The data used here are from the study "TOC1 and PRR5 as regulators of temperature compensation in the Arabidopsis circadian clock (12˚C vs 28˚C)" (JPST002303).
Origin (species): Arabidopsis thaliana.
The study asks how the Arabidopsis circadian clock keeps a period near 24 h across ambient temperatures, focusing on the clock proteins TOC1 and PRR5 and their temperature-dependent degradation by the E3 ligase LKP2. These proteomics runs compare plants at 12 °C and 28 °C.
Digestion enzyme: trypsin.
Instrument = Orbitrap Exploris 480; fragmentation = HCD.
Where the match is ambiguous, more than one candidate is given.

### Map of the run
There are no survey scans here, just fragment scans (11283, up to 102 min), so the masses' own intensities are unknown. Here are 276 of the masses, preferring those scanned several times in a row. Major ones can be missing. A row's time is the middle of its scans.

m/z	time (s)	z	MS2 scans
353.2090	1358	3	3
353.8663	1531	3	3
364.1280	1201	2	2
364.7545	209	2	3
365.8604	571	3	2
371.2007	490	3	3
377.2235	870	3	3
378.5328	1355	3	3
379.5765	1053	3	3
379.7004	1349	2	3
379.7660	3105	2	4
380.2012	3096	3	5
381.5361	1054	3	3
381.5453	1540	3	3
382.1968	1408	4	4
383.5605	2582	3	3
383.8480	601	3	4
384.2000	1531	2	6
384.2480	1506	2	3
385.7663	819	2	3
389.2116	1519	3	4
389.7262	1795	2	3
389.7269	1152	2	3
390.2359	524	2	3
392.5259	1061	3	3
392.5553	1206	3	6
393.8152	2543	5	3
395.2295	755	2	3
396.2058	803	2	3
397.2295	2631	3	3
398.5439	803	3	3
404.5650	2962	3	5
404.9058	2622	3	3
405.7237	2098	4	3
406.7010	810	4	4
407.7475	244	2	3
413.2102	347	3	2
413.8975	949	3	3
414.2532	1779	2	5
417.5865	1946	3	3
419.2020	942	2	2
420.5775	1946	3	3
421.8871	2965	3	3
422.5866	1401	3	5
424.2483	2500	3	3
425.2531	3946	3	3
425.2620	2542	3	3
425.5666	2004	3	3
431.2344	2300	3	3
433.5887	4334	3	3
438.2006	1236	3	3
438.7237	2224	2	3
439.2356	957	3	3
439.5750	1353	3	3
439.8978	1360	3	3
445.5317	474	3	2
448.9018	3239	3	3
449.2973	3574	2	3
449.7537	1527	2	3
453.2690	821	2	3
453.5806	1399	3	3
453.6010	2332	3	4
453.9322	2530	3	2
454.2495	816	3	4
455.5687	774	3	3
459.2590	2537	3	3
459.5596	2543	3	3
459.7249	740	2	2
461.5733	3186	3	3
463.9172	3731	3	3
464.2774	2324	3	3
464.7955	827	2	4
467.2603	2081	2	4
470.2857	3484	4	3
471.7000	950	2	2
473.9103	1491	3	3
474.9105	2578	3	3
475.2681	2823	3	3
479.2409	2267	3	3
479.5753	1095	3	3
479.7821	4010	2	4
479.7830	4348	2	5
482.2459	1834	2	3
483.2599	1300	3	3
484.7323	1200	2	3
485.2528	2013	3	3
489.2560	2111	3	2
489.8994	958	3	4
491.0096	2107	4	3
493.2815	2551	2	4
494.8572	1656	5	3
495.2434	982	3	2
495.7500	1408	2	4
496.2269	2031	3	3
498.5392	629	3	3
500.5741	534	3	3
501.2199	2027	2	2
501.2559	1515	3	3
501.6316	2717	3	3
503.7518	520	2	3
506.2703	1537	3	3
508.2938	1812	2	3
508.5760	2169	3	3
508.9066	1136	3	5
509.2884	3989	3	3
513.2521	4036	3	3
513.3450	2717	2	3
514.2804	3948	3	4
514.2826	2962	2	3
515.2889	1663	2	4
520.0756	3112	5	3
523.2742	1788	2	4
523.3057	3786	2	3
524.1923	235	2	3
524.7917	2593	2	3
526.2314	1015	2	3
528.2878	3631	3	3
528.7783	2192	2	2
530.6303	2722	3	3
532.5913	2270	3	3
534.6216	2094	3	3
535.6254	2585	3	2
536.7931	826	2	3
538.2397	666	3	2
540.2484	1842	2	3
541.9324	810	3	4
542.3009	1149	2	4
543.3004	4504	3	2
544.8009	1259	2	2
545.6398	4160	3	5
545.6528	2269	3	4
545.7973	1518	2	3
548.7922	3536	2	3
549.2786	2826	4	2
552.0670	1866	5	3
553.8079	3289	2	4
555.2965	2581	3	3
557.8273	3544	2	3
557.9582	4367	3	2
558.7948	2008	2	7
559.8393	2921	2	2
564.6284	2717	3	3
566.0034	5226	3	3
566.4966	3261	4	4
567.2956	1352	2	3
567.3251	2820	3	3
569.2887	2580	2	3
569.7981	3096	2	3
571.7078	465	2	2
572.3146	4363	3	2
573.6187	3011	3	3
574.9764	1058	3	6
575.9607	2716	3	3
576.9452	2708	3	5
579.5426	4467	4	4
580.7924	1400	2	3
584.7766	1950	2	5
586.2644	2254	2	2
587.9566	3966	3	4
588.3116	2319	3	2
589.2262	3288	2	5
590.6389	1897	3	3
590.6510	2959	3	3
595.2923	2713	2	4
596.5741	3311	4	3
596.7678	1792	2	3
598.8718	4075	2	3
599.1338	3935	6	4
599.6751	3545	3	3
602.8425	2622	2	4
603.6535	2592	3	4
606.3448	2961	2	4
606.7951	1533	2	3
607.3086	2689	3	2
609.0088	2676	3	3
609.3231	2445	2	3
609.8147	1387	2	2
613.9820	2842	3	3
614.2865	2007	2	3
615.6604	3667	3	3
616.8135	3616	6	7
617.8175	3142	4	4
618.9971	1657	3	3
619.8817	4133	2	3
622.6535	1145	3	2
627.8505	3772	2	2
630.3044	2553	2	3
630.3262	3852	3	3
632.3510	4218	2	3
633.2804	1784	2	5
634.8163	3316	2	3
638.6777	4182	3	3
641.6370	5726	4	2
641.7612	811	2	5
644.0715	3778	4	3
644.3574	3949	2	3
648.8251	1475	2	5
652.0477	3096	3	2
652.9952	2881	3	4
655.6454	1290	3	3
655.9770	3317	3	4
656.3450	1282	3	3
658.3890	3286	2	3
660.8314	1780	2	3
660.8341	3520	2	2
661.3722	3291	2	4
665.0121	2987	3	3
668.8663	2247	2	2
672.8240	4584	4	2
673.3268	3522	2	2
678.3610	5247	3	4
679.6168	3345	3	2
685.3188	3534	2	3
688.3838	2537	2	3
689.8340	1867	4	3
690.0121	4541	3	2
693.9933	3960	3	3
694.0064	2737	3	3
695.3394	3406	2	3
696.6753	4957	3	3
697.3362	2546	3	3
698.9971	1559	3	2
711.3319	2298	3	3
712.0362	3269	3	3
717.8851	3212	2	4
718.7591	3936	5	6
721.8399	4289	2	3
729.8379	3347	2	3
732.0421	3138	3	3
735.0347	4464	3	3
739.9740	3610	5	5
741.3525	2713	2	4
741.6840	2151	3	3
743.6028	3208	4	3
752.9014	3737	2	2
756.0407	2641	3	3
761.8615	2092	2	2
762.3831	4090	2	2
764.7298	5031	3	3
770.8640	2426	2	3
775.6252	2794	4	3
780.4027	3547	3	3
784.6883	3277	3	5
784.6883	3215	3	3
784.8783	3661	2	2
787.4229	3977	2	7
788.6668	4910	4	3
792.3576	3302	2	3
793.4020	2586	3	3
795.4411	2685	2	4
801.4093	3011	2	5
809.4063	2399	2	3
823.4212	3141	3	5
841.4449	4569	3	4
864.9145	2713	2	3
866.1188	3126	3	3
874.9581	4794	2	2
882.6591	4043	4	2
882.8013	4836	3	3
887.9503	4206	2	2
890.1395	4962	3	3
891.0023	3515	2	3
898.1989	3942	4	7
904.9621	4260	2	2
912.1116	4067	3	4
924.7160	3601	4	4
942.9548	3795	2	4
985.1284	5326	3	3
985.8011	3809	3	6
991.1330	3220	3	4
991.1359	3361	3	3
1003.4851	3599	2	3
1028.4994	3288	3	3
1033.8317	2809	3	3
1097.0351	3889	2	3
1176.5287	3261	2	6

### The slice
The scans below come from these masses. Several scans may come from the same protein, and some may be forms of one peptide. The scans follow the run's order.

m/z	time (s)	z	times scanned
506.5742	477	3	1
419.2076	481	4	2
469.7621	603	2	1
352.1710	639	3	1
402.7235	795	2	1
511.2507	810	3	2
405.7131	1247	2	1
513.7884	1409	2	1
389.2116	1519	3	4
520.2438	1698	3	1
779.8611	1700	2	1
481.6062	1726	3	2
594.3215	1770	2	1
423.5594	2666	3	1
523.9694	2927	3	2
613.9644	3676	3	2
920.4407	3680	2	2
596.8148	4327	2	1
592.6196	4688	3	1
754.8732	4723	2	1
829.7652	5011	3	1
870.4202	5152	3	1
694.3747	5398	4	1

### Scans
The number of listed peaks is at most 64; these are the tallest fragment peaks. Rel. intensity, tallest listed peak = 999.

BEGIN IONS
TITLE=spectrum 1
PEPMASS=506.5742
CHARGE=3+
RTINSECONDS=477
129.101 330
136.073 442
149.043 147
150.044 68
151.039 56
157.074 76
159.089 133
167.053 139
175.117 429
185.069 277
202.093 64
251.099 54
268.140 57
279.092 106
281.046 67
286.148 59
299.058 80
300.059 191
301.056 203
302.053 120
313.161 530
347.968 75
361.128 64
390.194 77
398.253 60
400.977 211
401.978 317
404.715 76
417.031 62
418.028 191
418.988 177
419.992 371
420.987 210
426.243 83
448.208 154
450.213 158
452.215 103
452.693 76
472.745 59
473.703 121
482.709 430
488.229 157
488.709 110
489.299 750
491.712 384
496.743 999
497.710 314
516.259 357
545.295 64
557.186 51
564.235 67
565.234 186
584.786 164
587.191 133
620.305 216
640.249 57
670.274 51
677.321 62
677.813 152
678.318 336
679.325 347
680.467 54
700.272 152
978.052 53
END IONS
Candidate peptides:
* YDAHSGGEREIQR	secure, 99%
Protein: 26S proteasome regulatory subunit 4 homolog A (RPT2A, Q9SZD4)
Fragment matches:
| m/z | ion |
|---|---|
| 175.117 | y1 |
| 545.295 | y4 |
| 472.745 | y8++ |
| 516.259 | y9++ |
| 584.786 | y10++ |
| 390.194 | y10+++ |
| 620.305 | y11++ |
| 677.813 | y12++ |
| 452.215 | y12+++ |
| 279.092 | b2 |
| 286.148 | y2-NH3 |
| 251.099 | a2 |
| 136.073 | immonium Y |

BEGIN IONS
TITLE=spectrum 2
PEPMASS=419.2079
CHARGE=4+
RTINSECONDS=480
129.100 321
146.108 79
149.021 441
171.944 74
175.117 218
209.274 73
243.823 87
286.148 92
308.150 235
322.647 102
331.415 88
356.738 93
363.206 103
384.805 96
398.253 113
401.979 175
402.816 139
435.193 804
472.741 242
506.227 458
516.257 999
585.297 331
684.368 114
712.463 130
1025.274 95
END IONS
Compared with scan 1, the neutral mass is about 156.10 Da heavier. Shared peaks include that scan's y1, y8++ and y9++. Shifted by that mass: scan 1's b2 to 435.193 (b3 here).
Candidate peptides:
* RYDAHSGGEREIQR	probable, 90%
Protein: 26S proteasome regulatory subunit 4 homolog A (RPT2A, Q9SZD4)
Fragment matches:
| m/z | ion |
|---|---|
| 175.117 | y1 |
| 472.741 | y8++ |
| 516.257 | y9++ |
| 435.193 | b3 |
| 506.227 | b4 |
| 286.148 | y2-NH3 |
| 684.368 | y5-NH3 |

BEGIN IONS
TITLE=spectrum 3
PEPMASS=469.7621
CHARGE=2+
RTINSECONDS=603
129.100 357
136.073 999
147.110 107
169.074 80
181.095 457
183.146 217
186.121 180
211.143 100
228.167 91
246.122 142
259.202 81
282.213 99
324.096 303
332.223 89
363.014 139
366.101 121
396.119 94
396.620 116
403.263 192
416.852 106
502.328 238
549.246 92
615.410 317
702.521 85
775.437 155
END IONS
Candidate peptides:
* YC[Carbamidomethyl]IVAGKK	secure, 99%
Protein: 3-oxoacyl-[acyl-carrier-protein] synthase I, chloroplastic (KAS1, P52410)
Fragment matches:
| m/z | ion |
|---|---|
| 147.110 | y1 |
| 332.223 | y3 |
| 403.263 | y4 |
| 502.328 | y5 |
| 615.410 | y6 |
| 775.437 | y7 |
| 324.096 | b2 |
| 129.100 | y1-H2O |
| 186.121 | int(GK) |
| 136.073 | immonium Y |

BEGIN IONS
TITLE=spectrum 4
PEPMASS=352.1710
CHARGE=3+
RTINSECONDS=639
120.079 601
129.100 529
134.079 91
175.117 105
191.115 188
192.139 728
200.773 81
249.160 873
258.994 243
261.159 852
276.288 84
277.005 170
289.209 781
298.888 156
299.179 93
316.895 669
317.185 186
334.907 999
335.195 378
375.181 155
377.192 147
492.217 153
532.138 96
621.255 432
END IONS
Candidate peptides:
* AFSKEDMAR	secure, 99%
Protein: E3 ubiquitin-protein ligase UPL2 (UPL2, Q8H0T4) (or a close relative)
Fragment matches:
| m/z | ion |
|---|---|
| 175.117 | y1 |
| 377.192 | y3 |
| 492.217 | y4 |
| 621.255 | y5 |
| 375.181 | y6++ |
| 191.115 | a2 |
| 120.079 | immonium F |

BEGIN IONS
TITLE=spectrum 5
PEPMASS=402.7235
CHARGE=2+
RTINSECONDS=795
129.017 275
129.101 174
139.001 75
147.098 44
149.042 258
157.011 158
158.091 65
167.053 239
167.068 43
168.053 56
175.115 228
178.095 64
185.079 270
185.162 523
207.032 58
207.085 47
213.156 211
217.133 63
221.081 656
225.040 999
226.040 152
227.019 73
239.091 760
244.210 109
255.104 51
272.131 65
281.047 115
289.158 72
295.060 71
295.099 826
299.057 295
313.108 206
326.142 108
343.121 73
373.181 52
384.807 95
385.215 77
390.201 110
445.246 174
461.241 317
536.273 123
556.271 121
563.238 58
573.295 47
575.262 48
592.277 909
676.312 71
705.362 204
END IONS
Candidate peptides:
* VLMATNR	uncertain, 50%
* VIMATNR	uncertain, 50%
The sequence fits with Ile and with Leu.
Protein: 26S proteasome regulatory subunit 8 homolog A (RPT6A, Q9C5U3) (or a close relative)
Fragment matches (best match):
| m/z | ion |
|---|---|
| 175.115 | y1 |
| 289.158 | y2 |
| 390.201 | y3 |
| 461.241 | y4 |
| 592.277 | y5 |
| 705.362 | y6 |
| 213.156 | b2 |
| 158.091 | y1-NH3 |
| 272.131 | y2-NH3 |
| 373.181 | y3-NH3 |
| 185.162 | a2 |

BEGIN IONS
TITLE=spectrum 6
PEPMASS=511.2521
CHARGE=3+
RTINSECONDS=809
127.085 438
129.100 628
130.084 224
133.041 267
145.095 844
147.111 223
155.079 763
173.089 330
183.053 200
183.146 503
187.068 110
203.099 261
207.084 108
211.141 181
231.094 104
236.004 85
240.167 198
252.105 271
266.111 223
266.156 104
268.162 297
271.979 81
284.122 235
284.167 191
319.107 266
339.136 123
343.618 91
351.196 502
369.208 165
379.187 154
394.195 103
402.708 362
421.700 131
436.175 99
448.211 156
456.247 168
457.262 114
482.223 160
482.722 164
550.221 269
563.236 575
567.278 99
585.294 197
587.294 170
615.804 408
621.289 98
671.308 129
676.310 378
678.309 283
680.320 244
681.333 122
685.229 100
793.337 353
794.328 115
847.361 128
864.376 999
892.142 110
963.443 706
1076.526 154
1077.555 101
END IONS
Candidate peptides:
* ATEGPIVADKNC[Carbamidomethyl]EK	secure, 99%
Protein: Proteasome subunit beta type-7-A (PBB1, O23710) (or a close relative)
Fragment matches:
| m/z | ion |
|---|---|
| 147.111 | y1 |
| 436.175 | y3 |
| 550.221 | y4 |
| 678.309 | y5 |
| 793.337 | y6 |
| 864.376 | y7 |
| 963.443 | y8 |
| 482.223 | y8++ |
| 1076.526 | y9 |
| 587.294 | y10++ |
| 615.804 | y11++ |
| 680.320 | y12++ |
| 173.089 | b2 |
| 129.100 | y1-H2O |
| 130.084 | y1-NH3 |
| 155.079 | b2-H2O |
| 284.122 | b3-H2O |
| 145.095 | a2 |
| 183.146 | int(PI-CO) |
| 187.068 | int(EG) |
| 203.099 | int(TE-CO) |
| 211.141 | int(PI) |
| 231.094 | int(TE) |
| 268.162 | int(GPI) |
| 133.041 | immonium C(cam) |
| 482.722 | y8++ isotope |

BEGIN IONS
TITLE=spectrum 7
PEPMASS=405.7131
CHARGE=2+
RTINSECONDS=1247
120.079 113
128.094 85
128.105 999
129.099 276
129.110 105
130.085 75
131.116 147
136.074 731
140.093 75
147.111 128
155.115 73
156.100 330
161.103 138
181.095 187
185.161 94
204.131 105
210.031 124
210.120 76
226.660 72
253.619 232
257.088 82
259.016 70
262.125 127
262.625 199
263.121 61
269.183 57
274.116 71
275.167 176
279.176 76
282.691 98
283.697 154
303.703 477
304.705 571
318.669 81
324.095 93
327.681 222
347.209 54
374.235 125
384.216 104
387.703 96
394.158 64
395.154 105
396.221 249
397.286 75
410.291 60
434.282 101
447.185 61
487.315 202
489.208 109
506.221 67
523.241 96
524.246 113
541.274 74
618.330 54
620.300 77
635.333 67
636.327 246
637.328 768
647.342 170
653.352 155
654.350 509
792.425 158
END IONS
Compared with scan 3, this peptide measures about 128.10 Da lighter. The peaks in common include scan 3's b2 and y1. Moved by the same mass: that scan's y3 to 204.131 (y2 here), y4 to 275.167 (y3 here), y5 to 374.235 (y4 here), y6 to 487.315 (y5 here), y7 to 647.342 (y6 here).
Candidate peptides:
* YC[Carbamidomethyl]IVAGK	secure, 99%
Protein: 3-oxoacyl-[acyl-carrier-protein] synthase I, chloroplastic (KAS1, P52410)
Fragment matches:
| m/z | ion |
|---|---|
| 147.111 | y1 |
| 204.131 | y2 |
| 275.167 | y3 |
| 374.235 | y4 |
| 487.315 | y5 |
| 647.342 | y6 |
| 324.095 | b2 |
| 129.099 | y1-H2O |
| 130.085 | y1-NH3 |
| 136.074 | immonium Y |

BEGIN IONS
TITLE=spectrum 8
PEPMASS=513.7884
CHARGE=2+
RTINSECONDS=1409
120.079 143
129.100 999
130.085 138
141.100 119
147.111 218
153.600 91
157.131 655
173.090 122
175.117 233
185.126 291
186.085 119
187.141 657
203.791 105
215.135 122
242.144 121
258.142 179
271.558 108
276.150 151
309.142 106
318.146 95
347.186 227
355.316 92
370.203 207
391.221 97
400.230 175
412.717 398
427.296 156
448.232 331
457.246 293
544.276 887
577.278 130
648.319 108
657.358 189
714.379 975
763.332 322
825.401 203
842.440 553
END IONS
Candidate peptides:
* ALQGISGPQR	secure, 99%
Protein: E3 ubiquitin-protein ligase UPL2 (UPL2, Q8H0T4) (or a close relative)
Fragment matches:
| m/z | ion |
|---|---|
| 175.117 | y1 |
| 400.230 | y3 |
| 457.246 | y4 |
| 544.276 | y5 |
| 657.358 | y6 |
| 714.379 | y7 |
| 842.440 | y8 |
| 185.126 | b2 |
| 370.203 | b4 |
| 412.717 | y8-H2O++ |
| 157.131 | a2 |
| 186.085 | int(QG) |
| 258.142 | int(GIS) |

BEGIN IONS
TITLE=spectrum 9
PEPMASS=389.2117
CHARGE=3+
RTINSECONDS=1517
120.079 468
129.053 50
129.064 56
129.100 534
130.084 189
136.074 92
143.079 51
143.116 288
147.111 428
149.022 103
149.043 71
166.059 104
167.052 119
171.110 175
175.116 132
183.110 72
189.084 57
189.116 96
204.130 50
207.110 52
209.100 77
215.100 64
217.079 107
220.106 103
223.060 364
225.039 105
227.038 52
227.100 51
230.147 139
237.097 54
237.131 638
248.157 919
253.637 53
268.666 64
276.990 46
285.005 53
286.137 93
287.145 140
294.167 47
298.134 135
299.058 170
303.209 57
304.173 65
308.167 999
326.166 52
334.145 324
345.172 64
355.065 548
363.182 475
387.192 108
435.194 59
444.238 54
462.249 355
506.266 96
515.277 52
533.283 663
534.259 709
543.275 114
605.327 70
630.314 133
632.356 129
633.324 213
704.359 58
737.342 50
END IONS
Candidate peptides:
* VHAPEVAVDTK	secure, 99%
Protein: V-type proton ATPase subunit E1 (VHA-E1, Q39258)
Fragment matches:
| m/z | ion |
|---|---|
| 147.111 | y1 |
| 248.157 | y2 |
| 363.182 | y3 |
| 462.249 | y4 |
| 533.283 | y5 |
| 632.356 | y6 |
| 237.131 | b2 |
| 308.167 | b3 |
| 534.259 | b5 |
| 633.324 | b6 |
| 704.359 | b7 |
| 129.100 | y1-H2O |
| 130.084 | y1-NH3 |
| 230.147 | y2-H2O |
| 345.172 | y3-H2O |
| 444.238 | y4-H2O |
| 515.277 | y5-H2O |
| 506.266 | a5 |
| 605.327 | a6 |
| 143.116 | int(VA-CO) |
| 171.110 | int(VA) |
| 189.084 | int(DT-CO) |
| 209.100 | int(HA) |
| 215.100 | int(VD) |
| 217.079 | int(DT) |
| 227.100 | int(PE) |
| 286.137 | int(AVD) |
| 298.134 | int(APE) |
| 326.166 | int(PEV) |
| 435.194 | int(HAPE) |

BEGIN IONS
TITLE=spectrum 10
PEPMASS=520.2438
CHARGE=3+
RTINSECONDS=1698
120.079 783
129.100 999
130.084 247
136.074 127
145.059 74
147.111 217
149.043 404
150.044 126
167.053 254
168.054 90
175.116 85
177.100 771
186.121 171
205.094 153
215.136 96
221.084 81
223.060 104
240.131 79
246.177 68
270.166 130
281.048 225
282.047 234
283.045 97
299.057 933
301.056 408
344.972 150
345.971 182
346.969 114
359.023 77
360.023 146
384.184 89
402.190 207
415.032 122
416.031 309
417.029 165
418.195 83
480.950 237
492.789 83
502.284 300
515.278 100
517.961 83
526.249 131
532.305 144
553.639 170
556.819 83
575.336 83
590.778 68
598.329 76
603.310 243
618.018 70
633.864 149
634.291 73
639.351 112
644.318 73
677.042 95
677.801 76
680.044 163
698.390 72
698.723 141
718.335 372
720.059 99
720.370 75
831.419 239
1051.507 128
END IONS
Candidate peptides:
* GFSSEGYIDGKNER	secure, 99%
Protein: 3-oxoacyl-[acyl-carrier-protein] synthase I, chloroplastic (KAS1, P52410)
Fragment matches:
| m/z | ion |
|---|---|
| 175.116 | y1 |
| 418.195 | y3 |
| 603.310 | y5 |
| 718.335 | y6 |
| 831.419 | y7 |
| 1051.507 | y9 |
| 526.249 | y9++ |
| 590.778 | y10++ |
| 634.291 | y11++ |
| 677.801 | y12++ |
| 205.094 | b2 |
| 177.100 | a2 |
| 120.079 | immonium F |
| 136.074 | immonium Y |

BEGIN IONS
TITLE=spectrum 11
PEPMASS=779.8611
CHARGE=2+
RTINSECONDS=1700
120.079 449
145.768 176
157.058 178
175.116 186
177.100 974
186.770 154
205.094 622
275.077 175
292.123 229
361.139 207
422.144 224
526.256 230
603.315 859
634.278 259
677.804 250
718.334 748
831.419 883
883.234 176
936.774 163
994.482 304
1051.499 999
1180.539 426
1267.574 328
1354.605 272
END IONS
The same neutral mass as scan 10, at another charge and at about the same time. Recurring here: that scan's b2, y1, y5, y6, y7, y9, y9++ and y12++.
Candidate peptides:
* GFSSEGYIDGKNER	secure, 99%
Protein: 3-oxoacyl-[acyl-carrier-protein] synthase I, chloroplastic (KAS1, P52410)
Fragment matches:
| m/z | ion |
|---|---|
| 175.116 | y1 |
| 603.315 | y5 |
| 718.334 | y6 |
| 831.419 | y7 |
| 994.482 | y8 |
| 1051.499 | y9 |
| 526.256 | y9++ |
| 1180.539 | y10 |
| 1267.574 | y11 |
| 1354.605 | y12 |
| 677.804 | y12++ |
| 205.094 | b2 |
| 292.123 | b3 |
| 177.100 | a2 |
| 120.079 | immonium F |

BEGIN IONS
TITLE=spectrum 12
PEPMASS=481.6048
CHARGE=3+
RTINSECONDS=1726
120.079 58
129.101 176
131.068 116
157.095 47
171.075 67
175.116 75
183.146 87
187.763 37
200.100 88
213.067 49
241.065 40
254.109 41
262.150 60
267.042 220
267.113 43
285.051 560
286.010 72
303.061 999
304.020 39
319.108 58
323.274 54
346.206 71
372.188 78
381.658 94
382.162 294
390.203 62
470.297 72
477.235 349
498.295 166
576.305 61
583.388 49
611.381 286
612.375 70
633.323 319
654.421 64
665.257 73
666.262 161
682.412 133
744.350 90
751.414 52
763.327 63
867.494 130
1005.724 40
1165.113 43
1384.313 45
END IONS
Candidate peptides:
* VRELLAQGVSQSR	secure, 99%
Protein: Eukaryotic translation initiation factor 3 subunit C (TIF3C1, O49160)
Fragment matches:
| m/z | ion |
|---|---|
| 175.116 | y1 |
| 262.150 | y2 |
| 390.203 | y3 |
| 477.235 | y4 |
| 576.305 | y5 |
| 633.323 | y6 |
| 498.295 | b4 |
| 611.381 | b5 |
| 682.412 | b6 |
| 867.494 | b8 |
| 744.350 | y7-NH3 |
| 372.188 | y7-H2O++ |
| 120.079 | b2-NH3++ |
| 583.388 | a5 |
| 654.421 | a6 |

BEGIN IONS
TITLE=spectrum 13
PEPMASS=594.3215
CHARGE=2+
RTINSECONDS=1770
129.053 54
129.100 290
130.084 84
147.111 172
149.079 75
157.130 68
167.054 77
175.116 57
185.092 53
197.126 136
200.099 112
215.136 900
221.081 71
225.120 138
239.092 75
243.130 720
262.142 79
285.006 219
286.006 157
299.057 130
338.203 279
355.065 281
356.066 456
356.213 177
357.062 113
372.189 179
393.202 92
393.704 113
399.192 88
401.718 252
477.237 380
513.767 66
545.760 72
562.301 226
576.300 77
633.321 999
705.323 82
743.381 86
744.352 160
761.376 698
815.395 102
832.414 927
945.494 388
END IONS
Compared with scan 12, this peptide measures about 255.16 Da lighter. The peaks in common include scan 12's y1, y4, y5 and y6. Moved by the same mass: that scan's b4 to 243.130 (b2 here), b5 to 356.213 (b3 here).
Candidate peptides:
* ELLAQGVSQSR	secure, 99%
Protein: Eukaryotic translation initiation factor 3 subunit C (TIF3C1, O49160)
Fragment matches:
| m/z | ion |
|---|---|
| 175.116 | y1 |
| 477.237 | y4 |
| 576.300 | y5 |
| 633.321 | y6 |
| 761.376 | y7 |
| 832.414 | y8 |
| 945.494 | y9 |
| 243.130 | b2 |
| 356.213 | b3 |
| 744.352 | y7-NH3 |
| 372.189 | y7-H2O++ |
| 815.395 | y8-NH3 |
| 225.120 | b2-H2O |
| 338.203 | b3-H2O |
| 215.136 | a2 |
| 200.099 | int(AQ) |

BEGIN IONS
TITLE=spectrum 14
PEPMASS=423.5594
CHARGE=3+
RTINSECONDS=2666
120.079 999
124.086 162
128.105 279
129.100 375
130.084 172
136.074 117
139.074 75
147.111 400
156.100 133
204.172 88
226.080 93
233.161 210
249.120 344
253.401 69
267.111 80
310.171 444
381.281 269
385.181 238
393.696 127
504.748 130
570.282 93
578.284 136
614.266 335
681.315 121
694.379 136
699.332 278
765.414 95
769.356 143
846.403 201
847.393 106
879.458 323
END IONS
Candidate peptides:
* LFENALRDYK	secure, 99%
Protein: 26S proteasome non-ATPase regulatory subunit 11 homolog (RPN6, Q9LP45)
Fragment matches:
| m/z | ion |
|---|---|
| 147.111 | y1 |
| 310.171 | y2 |
| 694.379 | y5 |
| 765.414 | y6 |
| 879.458 | y7 |
| 504.748 | y8++ |
| 578.284 | y9++ |
| 129.100 | y1-H2O |
| 130.084 | y1-NH3 |
| 233.161 | a2 |
| 120.079 | immonium F |
| 136.074 | immonium Y |

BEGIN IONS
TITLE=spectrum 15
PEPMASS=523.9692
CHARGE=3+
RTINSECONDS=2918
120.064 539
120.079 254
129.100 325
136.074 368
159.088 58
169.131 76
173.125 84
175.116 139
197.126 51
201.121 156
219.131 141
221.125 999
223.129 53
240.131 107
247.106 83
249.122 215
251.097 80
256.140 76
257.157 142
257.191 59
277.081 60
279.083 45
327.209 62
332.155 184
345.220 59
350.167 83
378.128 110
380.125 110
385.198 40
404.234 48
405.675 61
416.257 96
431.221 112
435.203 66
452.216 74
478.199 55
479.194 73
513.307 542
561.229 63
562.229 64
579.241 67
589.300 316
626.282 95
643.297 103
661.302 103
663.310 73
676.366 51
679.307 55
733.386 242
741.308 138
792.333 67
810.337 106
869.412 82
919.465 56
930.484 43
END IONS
Candidate peptides:
* KKPVTPWGYPALGR	secure, 99%
Protein: Large ribosomal subunit protein uL2cz/uL2cy (rpl2-A, P56791)
Fragment matches:
| m/z | ion |
|---|---|
| 175.116 | y1 |
| 345.220 | y3 |
| 416.257 | y4 |
| 513.307 | y5 |
| 257.157 | y5++ |
| 676.366 | y6 |
| 733.386 | y7 |
| 919.465 | y8 |
| 257.191 | b2 |
| 129.100 | b2++ |
| 327.209 | y3-H2O |
| 332.155 | int(YPA) |
| 136.074 | immonium Y |
| 159.088 | immonium W |

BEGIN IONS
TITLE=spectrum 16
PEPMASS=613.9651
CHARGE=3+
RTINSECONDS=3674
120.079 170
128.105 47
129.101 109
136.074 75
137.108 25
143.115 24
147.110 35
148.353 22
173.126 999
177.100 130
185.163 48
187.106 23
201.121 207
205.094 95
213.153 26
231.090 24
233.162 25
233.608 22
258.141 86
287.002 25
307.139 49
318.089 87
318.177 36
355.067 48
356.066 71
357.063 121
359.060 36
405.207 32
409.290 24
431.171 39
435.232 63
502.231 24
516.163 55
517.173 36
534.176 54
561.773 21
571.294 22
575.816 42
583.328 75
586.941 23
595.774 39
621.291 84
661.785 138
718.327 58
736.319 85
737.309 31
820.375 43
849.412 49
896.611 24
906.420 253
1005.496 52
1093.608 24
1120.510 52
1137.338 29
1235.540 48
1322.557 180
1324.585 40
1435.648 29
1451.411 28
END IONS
Candidate peptides:
* SIGFISDDVGLDADKC[Carbamidomethyl]K	secure, 99%
Protein: S-adenosylmethionine synthase 2 (SAM2, P17562)
Fragment matches:
| m/z | ion |
|---|---|
| 147.110 | y1 |
| 307.139 | y2 |
| 435.232 | y3 |
| 621.291 | y5 |
| 736.319 | y6 |
| 849.412 | y7 |
| 906.420 | y8 |
| 1005.496 | y9 |
| 1120.510 | y10 |
| 1235.540 | y11 |
| 1322.557 | y12 |
| 661.785 | y12++ |
| 1435.648 | y13 |
| 718.327 | y13++ |
| 820.375 | y15++ |
| 201.121 | b2 |
| 258.141 | b3 |
| 405.207 | b4 |
| 129.101 | y1-H2O |
| 173.126 | a2 |
| 177.100 | int(GF-CO) |
| 205.094 | int(GF) |
| 318.089 | int(SDD) |
| 318.177 | int(IGF) |
| 431.171 | int(ISDD) |
| 120.079 | immonium F |

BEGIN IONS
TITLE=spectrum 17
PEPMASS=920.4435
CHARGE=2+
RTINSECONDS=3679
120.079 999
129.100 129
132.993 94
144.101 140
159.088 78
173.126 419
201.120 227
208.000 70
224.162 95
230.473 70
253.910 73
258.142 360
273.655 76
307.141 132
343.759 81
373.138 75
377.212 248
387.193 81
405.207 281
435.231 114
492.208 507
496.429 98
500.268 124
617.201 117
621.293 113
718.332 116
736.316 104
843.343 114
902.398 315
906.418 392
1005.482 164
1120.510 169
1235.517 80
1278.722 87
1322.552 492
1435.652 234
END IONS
Same neutral mass as scan 16, in a different charge state and at about the same time. Recurring here: that scan's y5, y6, y8, y9, y10, y12, y13 and y13++.
Candidate peptides:
* SIGFISDDVGLDADKC[Carbamidomethyl]K	secure, 99%
Protein: S-adenosylmethionine synthase 2 (SAM2, P17562)
Fragment matches:
| m/z | ion |
|---|---|
| 307.141 | y2 |
| 435.231 | y3 |
| 621.293 | y5 |
| 736.316 | y6 |
| 906.418 | y8 |
| 1005.482 | y9 |
| 1120.510 | y10 |
| 1322.552 | y12 |
| 1435.652 | y13 |
| 718.332 | y13++ |
| 201.120 | b2 |
| 258.142 | b3 |
| 405.207 | b4 |
| 129.100 | y1-H2O |
| 387.193 | b4-H2O |
| 173.126 | a2 |
| 377.212 | a4 |
| 120.079 | immonium F |

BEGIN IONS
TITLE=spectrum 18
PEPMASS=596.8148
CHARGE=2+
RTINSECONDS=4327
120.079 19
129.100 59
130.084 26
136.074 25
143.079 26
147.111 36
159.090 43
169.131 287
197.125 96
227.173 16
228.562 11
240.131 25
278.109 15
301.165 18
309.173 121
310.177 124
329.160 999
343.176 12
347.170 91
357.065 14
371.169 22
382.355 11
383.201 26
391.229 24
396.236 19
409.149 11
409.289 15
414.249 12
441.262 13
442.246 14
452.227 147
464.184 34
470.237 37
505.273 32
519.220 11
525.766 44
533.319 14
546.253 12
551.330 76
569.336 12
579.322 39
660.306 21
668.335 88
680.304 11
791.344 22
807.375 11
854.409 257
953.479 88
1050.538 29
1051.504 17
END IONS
Candidate peptides:
* AAPVWYNMLK	secure, 99%
Protein: Aspartic proteinase A1 (APA1, O65390)
Fragment matches:
| m/z | ion |
|---|---|
| 147.111 | y1 |
| 391.229 | y3 |
| 505.273 | y4 |
| 668.335 | y5 |
| 854.409 | y6 |
| 953.479 | y7 |
| 1050.538 | y8 |
| 525.766 | y8++ |
| 143.079 | b2 |
| 240.131 | b3 |
| 129.100 | y1-H2O |
| 130.084 | y1-NH3 |
| 383.201 | int(PVW) |
| 409.149 | int(YNM) |
| 464.184 | int(WYN) |
| 660.306 | int(PVWYN) |
| 791.344 | int(PVWYNM) |
| 136.074 | immonium Y |
| 159.090 | immonium W |

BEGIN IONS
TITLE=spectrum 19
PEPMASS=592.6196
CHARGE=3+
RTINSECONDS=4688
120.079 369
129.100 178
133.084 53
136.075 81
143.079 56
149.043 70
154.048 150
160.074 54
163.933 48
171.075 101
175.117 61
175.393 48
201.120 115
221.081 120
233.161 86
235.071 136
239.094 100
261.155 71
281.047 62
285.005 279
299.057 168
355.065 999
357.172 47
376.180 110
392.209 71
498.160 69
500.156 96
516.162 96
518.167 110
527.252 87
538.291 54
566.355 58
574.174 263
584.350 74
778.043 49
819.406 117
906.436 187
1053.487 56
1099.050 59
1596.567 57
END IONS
Candidate peptides:
* SM[Oxidation]FLDLFSGSHSYLR	probable, 90%
Protein: Coatomer subunit alpha-2 (At2g21390, Q9SJT9)
Fragment matches:
| m/z | ion |
|---|---|
| 175.117 | y1 |
| 538.291 | y4 |
| 819.406 | y7 |
| 906.436 | y8 |
| 527.252 | y9++ |
| 235.071 | b2 |
| 171.075 | b2-CH4SO |
| 376.180 | int(FLD) |
| 120.079 | immonium F |
| 136.075 | immonium Y |

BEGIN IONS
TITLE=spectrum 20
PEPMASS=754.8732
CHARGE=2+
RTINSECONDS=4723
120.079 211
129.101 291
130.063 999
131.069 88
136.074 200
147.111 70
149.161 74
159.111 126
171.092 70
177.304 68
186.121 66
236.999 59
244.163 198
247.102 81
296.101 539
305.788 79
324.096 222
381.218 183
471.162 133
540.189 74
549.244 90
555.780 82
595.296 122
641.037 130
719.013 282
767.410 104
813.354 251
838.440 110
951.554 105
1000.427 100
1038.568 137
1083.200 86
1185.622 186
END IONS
Candidate peptides:
* C[Carbamidomethyl]YFSLAC[Carbamidomethyl]LLHPK	secure, 99%
Protein: Aspartic proteinase A1 (APA1, O65390)
Fragment matches:
| m/z | ion |
|---|---|
| 147.111 | y1 |
| 244.163 | y2 |
| 381.218 | y3 |
| 767.410 | y6 |
| 838.440 | y7 |
| 1038.568 | y9 |
| 1185.622 | y10 |
| 324.096 | b2 |
| 471.162 | b3 |
| 129.101 | y1-H2O |
| 540.189 | b4-H2O |
| 296.101 | a2 |
| 120.079 | immonium F |
| 136.074 | immonium Y |

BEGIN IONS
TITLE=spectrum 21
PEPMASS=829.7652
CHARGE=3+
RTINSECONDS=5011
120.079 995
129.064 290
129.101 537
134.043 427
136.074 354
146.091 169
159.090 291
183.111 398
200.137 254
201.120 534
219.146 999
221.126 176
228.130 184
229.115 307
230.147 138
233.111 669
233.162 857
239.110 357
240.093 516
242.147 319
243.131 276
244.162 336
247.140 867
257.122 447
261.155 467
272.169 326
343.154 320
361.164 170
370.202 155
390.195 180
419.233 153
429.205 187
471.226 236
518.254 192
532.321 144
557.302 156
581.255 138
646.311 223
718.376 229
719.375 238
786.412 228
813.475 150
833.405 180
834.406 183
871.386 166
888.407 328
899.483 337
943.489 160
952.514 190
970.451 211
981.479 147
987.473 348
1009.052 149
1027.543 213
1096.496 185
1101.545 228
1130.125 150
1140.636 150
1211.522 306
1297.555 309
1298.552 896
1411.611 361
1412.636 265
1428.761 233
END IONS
Candidate peptides:
* FLEQQNQVLQTKWELLQQVD	probable, 90%
Protein: Keratin, type II cytoskeletal 1 (KRT1, P04264, Homo sapiens) (or a close relative), a common contaminant
Fragment matches:
| m/z | ion |
|---|---|
| 134.043 | y1 |
| 233.111 | y2 |
| 361.164 | y3 |
| 261.155 | b2 |
| 390.195 | b3 |
| 518.254 | b4 |
| 646.311 | b5 |
| 888.407 | b7 |
| 987.473 | b8 |
| 943.489 | b15++ |
| 343.154 | y3-H2O |
| 871.386 | b7-NH3 |
| 970.451 | b8-NH3 |
| 233.162 | a2 |
| 370.202 | int(LQQ) |
| 429.205 | int(WEL) |
| 557.302 | int(KWEL) |
| 120.079 | immonium F |
| 159.090 | immonium W |

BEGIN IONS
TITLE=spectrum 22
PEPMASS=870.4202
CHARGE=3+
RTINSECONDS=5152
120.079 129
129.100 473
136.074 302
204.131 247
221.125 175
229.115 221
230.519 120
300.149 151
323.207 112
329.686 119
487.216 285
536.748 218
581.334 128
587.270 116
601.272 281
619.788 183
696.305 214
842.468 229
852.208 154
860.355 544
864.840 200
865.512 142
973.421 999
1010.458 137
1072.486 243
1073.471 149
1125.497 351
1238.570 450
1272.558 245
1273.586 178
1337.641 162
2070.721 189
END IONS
Candidate peptides:
* C[Carbamidomethyl]REEDLGLVEAVLDDAKEEYAGK	probable, 90%
Protein: V-type proton ATPase subunit E1 (VHA-E1, Q39258)
Fragment matches:
| m/z | ion |
|---|---|
| 204.131 | y2 |
| 696.305 | y6 |
| 1010.458 | y9 |
| 1125.497 | y10 |
| 1238.570 | y11 |
| 619.788 | y11++ |
| 1337.641 | y12 |
| 860.355 | b7 |
| 973.421 | b8 |
| 487.216 | b8++ |
| 1072.486 | b9 |
| 536.748 | b9++ |
| 601.272 | b10++ |
| 1272.558 | b11 |
| 129.100 | y1-H2O |
| 300.149 | int(VEA) |
| 136.074 | immonium Y |

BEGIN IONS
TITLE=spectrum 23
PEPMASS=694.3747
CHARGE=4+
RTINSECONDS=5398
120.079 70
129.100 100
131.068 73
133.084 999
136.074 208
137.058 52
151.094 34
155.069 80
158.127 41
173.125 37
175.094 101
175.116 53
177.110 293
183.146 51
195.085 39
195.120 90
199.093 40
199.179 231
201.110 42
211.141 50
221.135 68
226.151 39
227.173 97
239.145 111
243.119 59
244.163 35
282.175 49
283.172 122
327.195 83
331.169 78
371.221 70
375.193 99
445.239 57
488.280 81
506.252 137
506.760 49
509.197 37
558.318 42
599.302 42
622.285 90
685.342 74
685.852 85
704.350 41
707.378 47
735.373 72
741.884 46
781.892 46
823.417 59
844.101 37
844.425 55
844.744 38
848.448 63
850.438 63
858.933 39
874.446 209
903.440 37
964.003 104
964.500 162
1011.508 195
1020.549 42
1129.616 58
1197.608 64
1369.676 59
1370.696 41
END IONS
Candidate peptides:
* ILENAGHLPLAYITASVHGLTDIAER	probable, 90%
Protein: Coatomer subunit alpha-2 (At2g21390, Q9SJT9)
Fragment matches:
| m/z | ion |
|---|---|
| 175.116 | y1 |
| 375.193 | y3 |
| 488.280 | y4 |
| 704.350 | y6 |
| 874.446 | y8 |
| 1011.508 | y9 |
| 506.252 | y9++ |
| 1197.608 | y11 |
| 599.302 | y11++ |
| 1369.676 | y13 |
| 685.342 | y13++ |
| 741.884 | y14++ |
| 823.417 | y15++ |
| 858.933 | y16++ |
| 964.003 | y18++ |
| 1020.549 | y19++ |
| 227.173 | b2 |
| 735.373 | b7 |
| 848.448 | b8 |
| 1129.616 | b11 |
| 850.438 | y16-NH3++ |
| 199.179 | a2 |
| 707.378 | a7 |
| 282.175 | int(PLA) |
| 445.239 | int(PLAY) |
| 558.318 | int(PLAYI) |
| 136.074 | immonium Y |
| 964.500 | y18++ isotope |

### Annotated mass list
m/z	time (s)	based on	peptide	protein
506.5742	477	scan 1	YDAHSGGEREIQR	RPT2A
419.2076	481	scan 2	RYDAHSGGEREIQR	RPT2A
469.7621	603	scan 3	YC[Carbamidomethyl]IVAGKK	KAS1
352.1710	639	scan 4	AFSKEDMAR	UPL2 (or a close relative)
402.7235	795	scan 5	VLMATNR (I or L uncertain)	RPT6A (or a close relative)
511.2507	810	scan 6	ATEGPIVADKNC[Carbamidomethyl]EK	PBB1 (or a close relative)
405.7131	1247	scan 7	YC[Carbamidomethyl]IVAGK	KAS1
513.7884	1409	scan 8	ALQGISGPQR	UPL2 (or a close relative)
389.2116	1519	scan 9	VHAPEVAVDTK	VHA-E1
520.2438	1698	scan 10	GFSSEGYIDGKNER	KAS1
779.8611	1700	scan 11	GFSSEGYIDGKNER	KAS1
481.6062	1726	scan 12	VRELLAQGVSQSR	TIF3C1
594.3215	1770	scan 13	ELLAQGVSQSR	TIF3C1
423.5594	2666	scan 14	LFENALRDYK	RPN6
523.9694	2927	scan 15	KKPVTPWGYPALGR	rpl2-A
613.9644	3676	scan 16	SIGFISDDVGLDADKC[Carbamidomethyl]K	SAM2
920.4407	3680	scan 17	SIGFISDDVGLDADKC[Carbamidomethyl]K	SAM2
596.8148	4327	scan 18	AAPVWYNMLK	APA1
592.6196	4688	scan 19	SM[Oxidation]FLDLFSGSHSYLR	At2g21390
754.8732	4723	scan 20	C[Carbamidomethyl]YFSLAC[Carbamidomethyl]LLHPK	APA1
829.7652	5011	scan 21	FLEQQNQVLQTKWELLQQVD	KRT1 of Homo sapiens (or a close relative), a contaminant
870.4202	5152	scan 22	C[Carbamidomethyl]REEDLGLVEAVLDDAKEEYAGK	VHA-E1
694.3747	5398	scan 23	ILENAGHLPLAYITASVHGLTDIAER	At2g21390

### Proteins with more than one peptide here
- Scans 1 and 2: 2 peptides of 26S proteasome regulatory subunit 4 homolog A (RPT2A, Q9SZD4). These scans cover residues 297-310 of its 443 residues.
- Scans 3, 7, 10 and 11: 3 peptides of 3-oxoacyl-[acyl-carrier-protein] synthase I, chloroplastic (KAS1, P52410). These scans cover residues 113-126 and 134-141 of its 473 residues.
- Scans 4 and 8: 2 peptides of E3 ubiquitin-protein ligase UPL2 (UPL2, Q8H0T4). These scans cover residues 3571-3579 and 3597-3606 of its 3658 residues. Each could also come from a close relative.
- Scans 9 and 22: 2 peptides of V-type proton ATPase subunit E1 (VHA-E1, Q39258). These scans cover residues 134-156 and 159-169 of its 230 residues.
- Scans 12 and 13: 2 peptides of Eukaryotic translation initiation factor 3 subunit C (TIF3C1, O49160). These scans cover residues 573-585 of its 900 residues.
- Scans 18 and 20: 2 peptides of Aspartic proteinase A1 (APA1, O65390). These scans cover residues 113-124 and 202-211 of its 506 residues.
- Scans 19 and 23: 2 peptides of Coatomer subunit alpha-2 (At2g21390, Q9SJT9). These scans cover residues 750-775 and 952-966 of its 1218 residues.